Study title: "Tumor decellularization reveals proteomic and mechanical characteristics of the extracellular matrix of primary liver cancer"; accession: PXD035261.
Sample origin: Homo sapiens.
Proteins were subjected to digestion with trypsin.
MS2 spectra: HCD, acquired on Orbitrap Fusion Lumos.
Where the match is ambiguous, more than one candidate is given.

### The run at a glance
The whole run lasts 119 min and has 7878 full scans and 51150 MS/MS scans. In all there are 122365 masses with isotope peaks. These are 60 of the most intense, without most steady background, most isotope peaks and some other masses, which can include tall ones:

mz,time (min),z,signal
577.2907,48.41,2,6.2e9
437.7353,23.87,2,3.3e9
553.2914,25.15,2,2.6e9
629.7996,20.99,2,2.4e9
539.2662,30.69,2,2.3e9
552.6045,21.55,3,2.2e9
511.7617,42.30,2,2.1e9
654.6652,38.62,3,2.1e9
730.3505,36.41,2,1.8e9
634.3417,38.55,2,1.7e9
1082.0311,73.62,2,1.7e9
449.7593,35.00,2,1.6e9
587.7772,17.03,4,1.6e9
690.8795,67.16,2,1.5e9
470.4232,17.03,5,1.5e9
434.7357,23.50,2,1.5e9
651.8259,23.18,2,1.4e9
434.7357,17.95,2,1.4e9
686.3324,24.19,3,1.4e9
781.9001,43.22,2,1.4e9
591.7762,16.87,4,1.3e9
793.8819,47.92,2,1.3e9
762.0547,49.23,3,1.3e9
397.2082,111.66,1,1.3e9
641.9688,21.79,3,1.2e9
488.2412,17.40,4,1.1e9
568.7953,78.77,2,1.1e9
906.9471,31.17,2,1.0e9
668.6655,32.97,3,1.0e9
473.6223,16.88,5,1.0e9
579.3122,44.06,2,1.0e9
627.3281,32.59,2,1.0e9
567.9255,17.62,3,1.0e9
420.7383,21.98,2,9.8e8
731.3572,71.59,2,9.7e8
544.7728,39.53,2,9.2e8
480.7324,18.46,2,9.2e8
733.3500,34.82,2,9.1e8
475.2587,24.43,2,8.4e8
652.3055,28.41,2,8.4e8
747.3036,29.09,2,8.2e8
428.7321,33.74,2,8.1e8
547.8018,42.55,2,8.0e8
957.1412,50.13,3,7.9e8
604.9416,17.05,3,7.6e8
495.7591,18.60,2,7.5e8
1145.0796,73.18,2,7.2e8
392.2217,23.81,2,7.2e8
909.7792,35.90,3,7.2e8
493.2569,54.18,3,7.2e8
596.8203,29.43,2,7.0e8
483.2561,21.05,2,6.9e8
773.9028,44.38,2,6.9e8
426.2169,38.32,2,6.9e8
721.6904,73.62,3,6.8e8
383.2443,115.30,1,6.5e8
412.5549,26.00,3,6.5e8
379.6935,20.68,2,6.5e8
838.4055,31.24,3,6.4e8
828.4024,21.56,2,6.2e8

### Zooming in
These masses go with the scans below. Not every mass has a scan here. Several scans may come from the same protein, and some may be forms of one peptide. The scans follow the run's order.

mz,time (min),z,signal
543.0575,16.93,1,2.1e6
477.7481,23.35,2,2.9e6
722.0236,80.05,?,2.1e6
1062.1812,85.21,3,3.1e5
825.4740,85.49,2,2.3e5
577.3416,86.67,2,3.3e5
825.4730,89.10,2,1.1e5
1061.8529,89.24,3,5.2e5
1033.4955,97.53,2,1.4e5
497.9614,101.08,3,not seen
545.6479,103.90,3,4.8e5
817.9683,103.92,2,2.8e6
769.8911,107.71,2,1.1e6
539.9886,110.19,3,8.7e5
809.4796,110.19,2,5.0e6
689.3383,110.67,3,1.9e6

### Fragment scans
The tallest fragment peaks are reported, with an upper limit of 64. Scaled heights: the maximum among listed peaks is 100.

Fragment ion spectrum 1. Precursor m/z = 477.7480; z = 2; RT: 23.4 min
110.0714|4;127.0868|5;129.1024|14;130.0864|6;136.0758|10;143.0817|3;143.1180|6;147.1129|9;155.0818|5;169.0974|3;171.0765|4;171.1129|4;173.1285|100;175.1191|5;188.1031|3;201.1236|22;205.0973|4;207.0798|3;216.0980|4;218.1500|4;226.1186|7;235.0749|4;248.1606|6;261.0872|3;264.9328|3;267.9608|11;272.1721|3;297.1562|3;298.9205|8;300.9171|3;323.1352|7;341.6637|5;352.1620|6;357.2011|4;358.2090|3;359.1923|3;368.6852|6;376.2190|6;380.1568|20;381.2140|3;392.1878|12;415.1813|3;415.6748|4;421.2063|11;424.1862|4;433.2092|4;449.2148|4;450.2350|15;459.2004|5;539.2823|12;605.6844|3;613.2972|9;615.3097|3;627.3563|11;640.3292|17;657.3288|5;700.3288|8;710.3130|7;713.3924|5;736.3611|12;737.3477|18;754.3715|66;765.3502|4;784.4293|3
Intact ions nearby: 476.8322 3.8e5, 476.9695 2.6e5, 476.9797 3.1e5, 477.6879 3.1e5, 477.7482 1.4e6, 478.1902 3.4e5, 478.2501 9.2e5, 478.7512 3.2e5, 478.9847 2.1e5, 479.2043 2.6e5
Ions assigned: 129.1024 = y1-H2O, 130.0864 = y1-NH3, 136.0758 = imm Y, 147.1129 = y1, 173.1285 = a2, 188.1031 = int(NT-CO), 201.1236 = b2, 216.0980 = int(NT), 248.1606 = y2, 297.1562 = b3-H2O, 358.2090 = y3-H2O, 359.1923 = y3-NH3, 368.6852 = y6-H2O^2+, 376.2190 = y3, 539.2823 = y4, 640.3292 = y5, 736.3611 = y6-H2O, 737.3477 = y6-NH3, 754.3715 = y6
Likeliest peptide: SLNTYQTK
P(correct): 0.99

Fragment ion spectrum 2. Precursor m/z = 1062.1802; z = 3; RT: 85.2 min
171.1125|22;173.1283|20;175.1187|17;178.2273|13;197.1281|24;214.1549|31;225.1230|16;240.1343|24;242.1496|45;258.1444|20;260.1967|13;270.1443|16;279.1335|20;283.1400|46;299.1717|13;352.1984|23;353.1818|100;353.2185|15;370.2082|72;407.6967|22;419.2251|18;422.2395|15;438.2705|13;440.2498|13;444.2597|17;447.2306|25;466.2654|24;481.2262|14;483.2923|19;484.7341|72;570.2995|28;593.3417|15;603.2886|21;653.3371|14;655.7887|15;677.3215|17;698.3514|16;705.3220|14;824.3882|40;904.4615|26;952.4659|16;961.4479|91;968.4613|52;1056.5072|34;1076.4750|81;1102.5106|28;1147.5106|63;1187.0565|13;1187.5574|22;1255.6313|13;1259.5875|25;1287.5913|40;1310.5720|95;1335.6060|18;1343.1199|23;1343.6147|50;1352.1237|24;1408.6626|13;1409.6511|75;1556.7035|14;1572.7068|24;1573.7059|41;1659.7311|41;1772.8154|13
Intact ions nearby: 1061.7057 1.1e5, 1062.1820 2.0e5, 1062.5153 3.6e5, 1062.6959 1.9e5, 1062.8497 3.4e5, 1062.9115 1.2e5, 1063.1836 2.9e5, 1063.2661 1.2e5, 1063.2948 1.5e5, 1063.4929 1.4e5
Ions assigned: 171.1125 = int(GL), 175.1187 = y1, 214.1549 = a2, 225.1230 = b2-NH3, 240.1343 = int(SGL-H2O), 242.1496 = b2, 258.1444 = int(SGL), 299.1717 = int(LQG), 352.1984 = b3-H2O, 353.1818 = b3-NH3, 370.2082 = b3, 447.2306 = y5, 466.2654 = b4-NH3, 481.2262 = y9^2+, 483.2923 = b4, 593.3417 = b5-H2O, 655.7887 = y12^2+, 677.3215 = y7, 705.3220 = y13^2+, 824.3882 = y8, 961.4479 = y9, 1056.5072 = p-NH3^3+, 1076.4750 = y10, 1147.5106 = y11, 1187.0565 = y23^2+, 1187.5574 = y23^2+ M+1, 1287.5913 = y26^2+, 1310.5720 = y12, 1343.1199 = y27-NH3^2+, 1343.6147 = y27-NH3^2+ M+1, 1409.6511 = y13, 1572.7068 = y14, 1573.7059 = y14 M+1, 1659.7311 = y15, 1772.8154 = y16
Likeliest peptide: QLQLQGGSGLNTGSALSYVYAN[+0.9840]HFTEAGGSR
P(correct): 0.99

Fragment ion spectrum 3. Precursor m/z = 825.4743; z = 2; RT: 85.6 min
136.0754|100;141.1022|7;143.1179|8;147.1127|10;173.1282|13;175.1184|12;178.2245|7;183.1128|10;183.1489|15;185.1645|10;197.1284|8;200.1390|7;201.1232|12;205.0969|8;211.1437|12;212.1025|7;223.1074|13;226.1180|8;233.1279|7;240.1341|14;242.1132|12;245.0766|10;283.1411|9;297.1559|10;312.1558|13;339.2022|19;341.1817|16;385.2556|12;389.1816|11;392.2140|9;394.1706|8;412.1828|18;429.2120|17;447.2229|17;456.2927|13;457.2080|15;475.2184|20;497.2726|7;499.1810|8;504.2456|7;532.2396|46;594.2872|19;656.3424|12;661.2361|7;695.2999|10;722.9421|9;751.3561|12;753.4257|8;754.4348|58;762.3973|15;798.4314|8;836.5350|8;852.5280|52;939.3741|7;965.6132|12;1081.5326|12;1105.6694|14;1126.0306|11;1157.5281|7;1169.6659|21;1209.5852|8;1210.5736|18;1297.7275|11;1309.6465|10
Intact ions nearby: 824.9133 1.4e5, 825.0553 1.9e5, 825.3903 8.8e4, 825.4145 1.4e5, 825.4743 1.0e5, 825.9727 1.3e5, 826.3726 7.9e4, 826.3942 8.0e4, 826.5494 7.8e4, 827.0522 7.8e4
Ions assigned: 175.1184 = y1, 240.1341 = b3, 339.2022 = int(PLQ), 385.2556 = y3, 456.2927 = y4, 656.3424 = int(PLQGM[+15.9949]L), 754.4348 = y14^2+, 852.5280 = y8, 965.6132 = y9, 1105.6694 = y11-CH4SO, 1169.6659 = y11, 1297.7275 = y12
Likeliest peptide: AAPLQGM[+15.9949]LP[+15.9949]GLLAPLR
P(correct): 0.70

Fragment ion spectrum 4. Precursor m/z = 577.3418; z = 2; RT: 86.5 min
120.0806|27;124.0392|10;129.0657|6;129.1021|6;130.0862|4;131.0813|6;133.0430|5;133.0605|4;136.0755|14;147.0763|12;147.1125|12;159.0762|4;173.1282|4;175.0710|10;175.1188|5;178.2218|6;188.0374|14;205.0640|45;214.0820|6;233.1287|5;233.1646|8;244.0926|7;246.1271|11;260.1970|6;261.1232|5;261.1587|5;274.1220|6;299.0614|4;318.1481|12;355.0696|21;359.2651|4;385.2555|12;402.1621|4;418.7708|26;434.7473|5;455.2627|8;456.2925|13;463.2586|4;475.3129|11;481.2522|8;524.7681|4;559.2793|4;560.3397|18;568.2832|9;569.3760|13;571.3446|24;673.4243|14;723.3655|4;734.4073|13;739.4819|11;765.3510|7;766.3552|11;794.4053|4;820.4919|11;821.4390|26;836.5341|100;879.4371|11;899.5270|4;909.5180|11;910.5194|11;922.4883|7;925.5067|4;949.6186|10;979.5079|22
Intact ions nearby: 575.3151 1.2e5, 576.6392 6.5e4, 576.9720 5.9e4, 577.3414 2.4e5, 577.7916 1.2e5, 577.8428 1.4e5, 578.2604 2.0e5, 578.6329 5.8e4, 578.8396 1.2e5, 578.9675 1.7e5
Ions assigned: 175.1188 = y1, 205.0640 = b2, 318.1481 = b3, 385.2555 = y3, 418.7708 = y8^2+, 456.2925 = y4, 475.3129 = y9^2+, 569.3760 = y5, 739.4819 = y7, 836.5341 = y8, 949.6186 = y9
Likeliest peptide: GM[+15.9949]LPGLLAPLR
P(correct): 0.99

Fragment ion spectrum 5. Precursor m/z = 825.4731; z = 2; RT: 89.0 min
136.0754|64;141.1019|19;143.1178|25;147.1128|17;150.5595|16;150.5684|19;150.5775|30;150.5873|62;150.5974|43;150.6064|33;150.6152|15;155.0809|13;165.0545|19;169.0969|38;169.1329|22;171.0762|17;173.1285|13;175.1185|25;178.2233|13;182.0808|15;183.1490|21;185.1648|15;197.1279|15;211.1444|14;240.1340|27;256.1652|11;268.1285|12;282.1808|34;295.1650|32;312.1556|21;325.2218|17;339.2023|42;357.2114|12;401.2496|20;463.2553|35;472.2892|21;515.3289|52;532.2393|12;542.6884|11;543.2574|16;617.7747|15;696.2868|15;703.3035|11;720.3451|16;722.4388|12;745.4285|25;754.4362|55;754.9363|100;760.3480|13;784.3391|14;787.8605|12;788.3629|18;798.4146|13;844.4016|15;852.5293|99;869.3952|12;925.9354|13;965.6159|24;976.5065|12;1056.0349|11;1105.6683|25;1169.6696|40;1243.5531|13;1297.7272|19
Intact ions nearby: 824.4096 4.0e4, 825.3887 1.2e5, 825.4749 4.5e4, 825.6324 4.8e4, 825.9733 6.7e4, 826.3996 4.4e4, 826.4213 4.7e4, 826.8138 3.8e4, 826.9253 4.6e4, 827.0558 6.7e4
Ions assigned: 175.1185 = y1, 240.1340 = b3, 282.1808 = int(APL), 339.2023 = int(PLQ), 401.2496 = y3, 472.2892 = y4, 543.2574 = int(PLQGM[+15.9949]), 722.4388 = y14-CH4SO^2+, 754.4362 = y14^2+, 754.9363 = y14^2+ M+1, 798.4146 = b8, 852.5293 = y8, 965.6159 = y9, 1105.6683 = y11-CH4SO, 1169.6696 = y11, 1297.7272 = y12
Likeliest peptide: AAPLQGM[+15.9949]LPGLLAP[+15.9949]LR
P(correct): 0.70

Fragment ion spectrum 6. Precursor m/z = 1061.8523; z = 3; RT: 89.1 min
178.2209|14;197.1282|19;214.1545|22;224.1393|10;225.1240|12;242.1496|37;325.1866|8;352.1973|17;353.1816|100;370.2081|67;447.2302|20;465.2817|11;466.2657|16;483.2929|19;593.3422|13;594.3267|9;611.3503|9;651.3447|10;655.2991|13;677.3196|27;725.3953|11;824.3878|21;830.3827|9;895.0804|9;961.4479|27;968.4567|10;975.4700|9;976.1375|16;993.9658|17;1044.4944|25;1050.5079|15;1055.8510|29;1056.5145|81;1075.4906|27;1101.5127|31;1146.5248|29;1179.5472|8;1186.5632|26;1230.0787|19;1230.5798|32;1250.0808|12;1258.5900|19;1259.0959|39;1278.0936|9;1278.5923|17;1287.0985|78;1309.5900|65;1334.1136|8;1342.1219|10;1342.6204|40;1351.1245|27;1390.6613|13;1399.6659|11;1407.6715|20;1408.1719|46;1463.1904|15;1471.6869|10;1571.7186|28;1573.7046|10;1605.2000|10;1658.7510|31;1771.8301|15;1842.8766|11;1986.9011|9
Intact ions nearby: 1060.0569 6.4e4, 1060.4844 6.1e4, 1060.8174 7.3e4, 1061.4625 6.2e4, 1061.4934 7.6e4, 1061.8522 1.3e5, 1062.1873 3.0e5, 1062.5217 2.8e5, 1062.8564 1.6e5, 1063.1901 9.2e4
Against scan 2, this peptide measures about 0.98 Da lighter. Shared peaks include scan 2's b2, b3, b4, y5, y7, y8 and y9. Shifted by that mass, divided by the ion's charge: scan 2's y10 to 1075.4906, y11 to 1146.5248, y12 to 1309.5900, y12^2+ to 655.2991, y14 to 1571.7186.
Ions assigned: 214.1545 = a2, 224.1393 = b2-H2O, 225.1240 = b2-NH3, 242.1496 = b2, 352.1973 = b3-H2O, 353.1816 = b3-NH3, 370.2081 = b3, 447.2302 = y5, 465.2817 = b4-H2O, 466.2657 = b4-NH3, 483.2929 = b4, 593.3422 = b5-H2O, 594.3267 = b5-NH3, 611.3503 = b5, 651.3447 = b6-NH3, 655.2991 = y12^2+, 677.3196 = y7, 725.3953 = b7, 824.3878 = y8, 961.4479 = y9, 993.9658 = y19^2+, 1044.4944 = y20^2+, 1055.8510 = p-H2O^3+, 1075.4906 = y10, 1101.5127 = y21^2+, 1146.5248 = y11, 1186.5632 = y23^2+, 1230.0787 = y24^2+, 1230.5798 = y24^2+ M+1, 1250.0808 = y25-NH3^2+, 1258.5900 = y25^2+, 1259.0959 = y25^2+ M+1, 1278.0936 = y26-H2O^2+, 1278.5923 = y26-NH3^2+, 1287.0985 = y26^2+, 1309.5900 = y12, 1342.1219 = y27-H2O^2+, 1342.6204 = y27-NH3^2+, 1351.1245 = y27^2+, 1407.6715 = y28^2+, 1408.1719 = y28^2+ M+1, 1463.1904 = y29-NH3^2+, 1571.7186 = y14, 1658.7510 = y15, 1771.8301 = y16, 1842.8766 = y17
Likeliest peptide: QLQLQGGSGLNTGSALSYVYANHFTEAGGSR
P(correct): 0.99

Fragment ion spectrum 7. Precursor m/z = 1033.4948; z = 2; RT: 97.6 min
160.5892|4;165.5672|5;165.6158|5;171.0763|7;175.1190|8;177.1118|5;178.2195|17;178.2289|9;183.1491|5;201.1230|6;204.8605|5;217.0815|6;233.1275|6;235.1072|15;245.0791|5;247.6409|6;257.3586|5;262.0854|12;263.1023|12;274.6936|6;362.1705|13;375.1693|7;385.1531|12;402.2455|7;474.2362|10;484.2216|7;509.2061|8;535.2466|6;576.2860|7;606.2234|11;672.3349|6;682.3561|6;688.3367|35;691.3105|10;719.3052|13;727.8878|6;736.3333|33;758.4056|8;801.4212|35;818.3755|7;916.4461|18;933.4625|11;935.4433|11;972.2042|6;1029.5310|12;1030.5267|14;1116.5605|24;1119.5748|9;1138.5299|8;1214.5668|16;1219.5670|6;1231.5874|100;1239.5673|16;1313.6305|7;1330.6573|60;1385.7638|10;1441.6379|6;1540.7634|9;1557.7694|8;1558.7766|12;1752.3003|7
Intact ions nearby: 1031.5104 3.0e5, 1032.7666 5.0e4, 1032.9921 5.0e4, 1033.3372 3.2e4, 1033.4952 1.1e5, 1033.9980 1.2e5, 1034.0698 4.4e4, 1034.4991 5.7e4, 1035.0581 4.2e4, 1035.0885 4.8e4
Ions assigned: 175.1190 = y1, 201.1230 = int(SL), 235.1072 = a2, 262.0854 = int(M[+15.9949]N), 263.1023 = b2, 362.1705 = b3, 375.1693 = int(M[+15.9949]NL), 402.2455 = y3, 474.2362 = int(VM[+15.9949]NL), 509.2061 = b4, 606.2234 = b5-NH3, 672.3349 = b6-CH4SO, 688.3367 = y6, 719.3052 = b6-NH3, 736.3333 = b6, 801.4212 = y7, 818.3755 = b7-NH3, 916.4461 = y8, 1029.5310 = y9, 1030.5267 = y9 M+1, 1116.5605 = y10, 1214.5668 = y11-NH3, 1231.5874 = y11, 1313.6305 = y12-NH3, 1330.6573 = y12, 1540.7634 = y14-NH3
Likeliest peptide: DFVM[+15.9949]NLVN[+0.9840]SLDIGNDNIR
P(correct): 0.99

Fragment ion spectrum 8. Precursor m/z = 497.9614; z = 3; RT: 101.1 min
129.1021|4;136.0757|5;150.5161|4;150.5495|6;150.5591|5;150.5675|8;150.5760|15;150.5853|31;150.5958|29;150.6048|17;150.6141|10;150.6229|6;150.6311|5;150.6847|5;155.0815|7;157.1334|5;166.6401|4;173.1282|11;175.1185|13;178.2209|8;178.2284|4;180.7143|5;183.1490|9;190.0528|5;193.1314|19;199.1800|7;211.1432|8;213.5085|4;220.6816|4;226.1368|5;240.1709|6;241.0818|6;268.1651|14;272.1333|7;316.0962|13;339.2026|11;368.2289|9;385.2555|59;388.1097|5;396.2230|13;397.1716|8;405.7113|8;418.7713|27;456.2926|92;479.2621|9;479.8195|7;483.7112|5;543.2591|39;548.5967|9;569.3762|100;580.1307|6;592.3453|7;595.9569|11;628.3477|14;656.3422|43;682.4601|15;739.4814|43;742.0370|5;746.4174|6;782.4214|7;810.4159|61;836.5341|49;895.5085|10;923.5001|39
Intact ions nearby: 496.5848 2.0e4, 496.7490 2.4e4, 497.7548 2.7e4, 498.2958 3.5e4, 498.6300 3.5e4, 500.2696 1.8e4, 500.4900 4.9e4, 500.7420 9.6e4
Against scan 4, this peptide measures about 338.19 Da heavier. Shared peaks include that scan's y1, y3, y4, y5, y7, y8 and y8^2+. Moved by the same mass: scan 4's b2 to 543.2591 (b5 here), b3 to 656.3422 (b6 here).
Ions assigned: 155.0815 = int(PG), 175.1185 = y1, 183.1490 = a2, 193.1314 = y3^2+, 211.1432 = b2, 268.1651 = int(LPG), 339.2026 = b3, 368.2289 = y3-NH3, 385.2555 = y3, 396.2230 = b4, 418.7713 = y8^2+, 456.2926 = y4, 479.2621 = b5-CH4SO, 543.2591 = b5, 569.3762 = y5, 592.3453 = b6-CH4SO, 628.3477 = a6, 656.3422 = b6, 682.4601 = y6, 739.4814 = y7, 746.4174 = b8-CH4SO, 782.4214 = a8, 810.4159 = b8, 836.5341 = y8, 895.5085 = a9, 923.5001 = b9
Likeliest peptide: PLQGM[+15.9949]LPGLLAPLR
P(correct): 0.99

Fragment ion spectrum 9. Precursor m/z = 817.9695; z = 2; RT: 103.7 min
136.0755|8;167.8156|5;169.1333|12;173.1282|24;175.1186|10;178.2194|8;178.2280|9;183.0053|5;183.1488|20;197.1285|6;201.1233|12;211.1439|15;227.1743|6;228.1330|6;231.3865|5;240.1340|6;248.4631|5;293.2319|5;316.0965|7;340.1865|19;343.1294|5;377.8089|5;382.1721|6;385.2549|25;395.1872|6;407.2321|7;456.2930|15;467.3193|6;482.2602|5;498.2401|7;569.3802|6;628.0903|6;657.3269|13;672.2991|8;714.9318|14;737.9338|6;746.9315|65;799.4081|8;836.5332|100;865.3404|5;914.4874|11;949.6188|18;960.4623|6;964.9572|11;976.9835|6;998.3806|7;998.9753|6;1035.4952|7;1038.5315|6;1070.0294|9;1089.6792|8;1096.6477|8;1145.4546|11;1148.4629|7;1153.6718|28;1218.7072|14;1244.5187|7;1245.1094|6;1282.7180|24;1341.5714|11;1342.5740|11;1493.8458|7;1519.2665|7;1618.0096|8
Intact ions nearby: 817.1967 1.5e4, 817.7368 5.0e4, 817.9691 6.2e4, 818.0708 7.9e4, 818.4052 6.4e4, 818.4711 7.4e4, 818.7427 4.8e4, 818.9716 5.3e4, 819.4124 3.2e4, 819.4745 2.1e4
Compared with scan 8, this peptide measures about 143.06 Da heavier. The peaks in common include scan 8's y1, y3, y4, y5 and y8. Moved by the same mass: scan 8's b3 to 482.2602 (b5 here), b6 to 799.4081 (b8 here).
Ions assigned: 175.1186 = y1, 183.1488 = int(PL-CO), 211.1439 = int(PL), 227.1743 = int(LL), 240.1340 = b3, 340.1865 = int(PLQ[+0.9840]), 385.2549 = y3, 456.2930 = y4, 482.2602 = b5, 569.3802 = y5, 657.3269 = int(PLQ[+0.9840]GM[+15.9949]L), 714.9318 = y14-CH4SO^2+, 746.9315 = y14^2+, 799.4081 = b8, 836.5332 = y8, 949.6188 = y9, 1089.6792 = y11-CH4SO, 1096.6477 = y10, 1153.6718 = y11, 1282.7180 = y12
Likeliest peptide: AAPLQ[+0.9840]GM[+15.9949]LPGLLAPLR
P(correct): 0.99

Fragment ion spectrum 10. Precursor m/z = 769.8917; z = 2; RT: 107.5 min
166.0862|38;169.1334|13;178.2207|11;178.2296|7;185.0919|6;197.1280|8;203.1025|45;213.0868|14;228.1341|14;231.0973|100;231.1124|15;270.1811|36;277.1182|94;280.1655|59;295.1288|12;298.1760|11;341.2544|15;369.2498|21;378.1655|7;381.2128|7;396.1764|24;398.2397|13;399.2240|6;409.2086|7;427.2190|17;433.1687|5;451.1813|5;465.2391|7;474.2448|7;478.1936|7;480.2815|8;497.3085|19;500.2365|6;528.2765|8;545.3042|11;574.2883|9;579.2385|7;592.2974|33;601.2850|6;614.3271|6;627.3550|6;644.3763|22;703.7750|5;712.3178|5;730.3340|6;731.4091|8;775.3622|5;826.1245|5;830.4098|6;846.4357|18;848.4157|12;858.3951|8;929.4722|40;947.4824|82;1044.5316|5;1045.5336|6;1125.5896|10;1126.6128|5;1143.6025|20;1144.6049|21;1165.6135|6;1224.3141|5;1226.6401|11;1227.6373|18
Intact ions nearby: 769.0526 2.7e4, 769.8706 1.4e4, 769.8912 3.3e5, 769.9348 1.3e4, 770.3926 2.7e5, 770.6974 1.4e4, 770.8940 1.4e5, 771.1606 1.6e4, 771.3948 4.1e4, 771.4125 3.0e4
Ions assigned: 166.0862 = y1, 169.1334 = int(PV-CO), 197.1280 = int(PV), 203.1025 = int(TE-CO), 213.0868 = int(TE-H2O), 228.1341 = int(VQ), 231.0973 = int(TE), 270.1811 = b3, 277.1182 = y2-H2O, 280.1655 = int(TPV-H2O), 295.1288 = y2, 298.1760 = int(TPV), 341.2544 = a4, 369.2498 = b4, 378.1655 = y3-H2O, 396.1764 = y3, 398.2397 = int(GLVQ), 399.2240 = int(TPVT), 427.2190 = int(PVTE), 451.1813 = int(FSDT), 478.1936 = int(QFSD), 480.2815 = b5-NH3, 497.3085 = b5, 574.2883 = y5-H2O, 592.2974 = y5, 627.3550 = b6-NH3, 644.3763 = b6, 731.4091 = b7, 846.4357 = b8, 929.4722 = b9-H2O, 947.4824 = b9, 1044.5316 = b10, 1045.5336 = b10 M+1, 1125.5896 = b11-H2O, 1143.6025 = b11, 1144.6049 = b11 M+1, 1226.6401 = b12-H2O
Likeliest peptide: VGLVQFSDTPVTEF
P(correct): 0.99

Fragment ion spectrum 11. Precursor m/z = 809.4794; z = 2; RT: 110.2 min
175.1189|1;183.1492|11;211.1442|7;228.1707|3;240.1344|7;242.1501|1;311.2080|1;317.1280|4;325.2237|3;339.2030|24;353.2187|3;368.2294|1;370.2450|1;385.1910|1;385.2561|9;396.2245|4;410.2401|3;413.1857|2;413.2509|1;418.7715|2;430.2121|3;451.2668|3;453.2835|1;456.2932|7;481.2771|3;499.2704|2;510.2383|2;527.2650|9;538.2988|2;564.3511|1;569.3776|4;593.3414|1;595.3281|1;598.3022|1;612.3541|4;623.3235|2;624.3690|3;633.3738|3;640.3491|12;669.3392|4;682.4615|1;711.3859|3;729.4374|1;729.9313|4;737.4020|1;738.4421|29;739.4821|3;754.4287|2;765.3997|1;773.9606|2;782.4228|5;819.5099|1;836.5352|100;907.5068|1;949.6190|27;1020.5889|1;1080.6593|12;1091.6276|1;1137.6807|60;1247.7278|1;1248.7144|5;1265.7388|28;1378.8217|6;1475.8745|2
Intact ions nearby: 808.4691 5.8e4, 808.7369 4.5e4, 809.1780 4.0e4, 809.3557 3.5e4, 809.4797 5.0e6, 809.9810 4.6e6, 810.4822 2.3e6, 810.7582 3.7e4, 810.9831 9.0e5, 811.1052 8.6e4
Compared with scan 9, the neutral mass is about 16.98 Da lighter. The peaks in common include that scan's b3, y1, y3, y4, y5, y8 and y9. Shifted by that mass, divided by the ion's charge: that scan's b8 to 782.4228, y12 to 1265.7388, y14^2+ to 738.4421.
Ions assigned: 175.1189 = y1, 183.1492 = int(PL-CO), 211.1442 = int(PL), 240.1344 = b3, 242.1501 = int(LQ), 317.1280 = int(QGM), 325.2237 = a4, 339.2030 = int(PLQ), 353.2187 = b4, 368.2294 = y3-NH3, 385.2561 = y3, 396.2245 = int(PLQG), 410.2401 = int(APLQ), 418.7715 = y8^2+, 430.2121 = int(LQGM), 453.2835 = a5, 456.2932 = y4, 481.2771 = b5, 527.2650 = int(PLQGM), 538.2988 = b6, 569.3776 = y5, 633.3738 = y12^2+, 640.3491 = int(PLQGML), 669.3392 = b7, 682.4615 = y6, 729.9313 = y14-NH3^2+, 738.4421 = y14^2+, 739.4821 = y7, 754.4287 = a8, 765.3997 = b8-NH3, 773.9606 = y15^2+, 782.4228 = b8, 819.5099 = y8-NH3, 836.5352 = y8, 949.6190 = y9, 1080.6593 = y10, 1137.6807 = y11, 1248.7144 = y12-NH3, 1265.7388 = y12, 1378.8217 = y13, 1475.8745 = y14
Likeliest peptide: AAPLQGMLPGLLAPLR
P(correct): 0.99

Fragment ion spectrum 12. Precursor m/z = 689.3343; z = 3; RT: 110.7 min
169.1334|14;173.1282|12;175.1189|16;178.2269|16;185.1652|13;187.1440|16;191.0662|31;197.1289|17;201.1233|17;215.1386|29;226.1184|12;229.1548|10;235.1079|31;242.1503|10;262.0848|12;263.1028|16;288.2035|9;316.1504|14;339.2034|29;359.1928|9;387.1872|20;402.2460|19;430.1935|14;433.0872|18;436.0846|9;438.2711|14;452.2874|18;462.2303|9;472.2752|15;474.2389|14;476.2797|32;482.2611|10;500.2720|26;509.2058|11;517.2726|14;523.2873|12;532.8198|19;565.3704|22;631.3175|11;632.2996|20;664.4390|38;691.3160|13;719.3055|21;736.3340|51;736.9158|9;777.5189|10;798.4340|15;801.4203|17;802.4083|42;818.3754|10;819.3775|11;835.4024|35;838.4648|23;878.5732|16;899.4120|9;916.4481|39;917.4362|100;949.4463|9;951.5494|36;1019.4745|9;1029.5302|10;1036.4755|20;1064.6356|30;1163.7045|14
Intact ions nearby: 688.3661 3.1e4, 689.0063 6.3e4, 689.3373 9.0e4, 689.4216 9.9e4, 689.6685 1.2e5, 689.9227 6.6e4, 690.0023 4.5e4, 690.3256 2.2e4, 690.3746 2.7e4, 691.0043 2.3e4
The same neutral mass as scan 7, in a different charge state, but 13 min later. A modification may sit on another residue here, which would move the fragments between the two sites. The peaks in common include scan 7's b2, b4, b6, y1 and y3.
Ions assigned: 175.1189 = y1, 235.1079 = a2, 263.1028 = b2, 288.2035 = y2, 316.1504 = int(SLD), 402.2460 = y3, 430.1935 = int(NSLD), 474.2389 = int(VM[+15.9949]NL), 509.2058 = b4, 517.2726 = y4, 632.2996 = y5, 719.3055 = b6-NH3, 736.3340 = b6, 802.4083 = y7, 818.3754 = b7-NH3, 835.4024 = b7, 917.4362 = y8, 949.4463 = b8, 1036.4755 = b9
Likeliest peptide: DFVM[+15.9949]NLVNSLDIGN[+0.9840]DNIR
P(correct): 0.80
Also possible: DFVM[+15.9949]NLVNSLDIGNDNIR at M+1 0.05
Either deamidation, or the instrument picked a heavier isotope.

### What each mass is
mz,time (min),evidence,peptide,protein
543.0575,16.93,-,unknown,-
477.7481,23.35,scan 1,SLNTYQTK,COL6A3
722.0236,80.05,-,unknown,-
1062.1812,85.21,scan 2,QLQLQGGSGLNTGSALSYVYAN[+0.9840]HFTEAGGSR,COL6A3
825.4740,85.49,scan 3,AAPLQGM[+15.9949]LP[+15.9949]GLLAPLR (uncertain),"COL6A3, if the peptide is right"
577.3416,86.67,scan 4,GM[+15.9949]LPGLLAPLR,COL6A3
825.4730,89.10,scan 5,AAPLQGM[+15.9949]LPGLLAP[+15.9949]LR (uncertain),"COL6A3, if the peptide is right"
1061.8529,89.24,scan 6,QLQLQGGSGLNTGSALSYVYANHFTEAGGSR,COL6A3
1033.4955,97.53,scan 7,DFVM[+15.9949]NLVN[+0.9840]SLDIGNDNIR,COL6A3
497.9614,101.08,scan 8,PLQGM[+15.9949]LPGLLAPLR,COL6A3
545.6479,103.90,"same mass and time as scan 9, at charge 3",AAPLQ[+0.9840]GM[+15.9949]LPGLLAPLR,COL6A3
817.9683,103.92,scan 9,AAPLQ[+0.9840]GM[+15.9949]LPGLLAPLR,COL6A3
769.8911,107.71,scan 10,VGLVQFSDTPVTEF,COL6A3
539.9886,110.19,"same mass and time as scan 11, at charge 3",AAPLQGMLPGLLAPLR,COL6A3
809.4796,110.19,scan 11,AAPLQGMLPGLLAPLR,COL6A3
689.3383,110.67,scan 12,DFVM[+15.9949]NLVNSLDIGN[+0.9840]DNIR (uncertain),COL6A3

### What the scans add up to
- Scans 1, 2, 4, 6, 7, 8, 9, 10, 11 and 12: 7 peptides of Collagen alpha-3(VI) chain (COL6A3, P12111). These scans cover residues 610-625, 660-699 and 708-738 of its 3177 residues. Scans 3 and 5 may belong here too.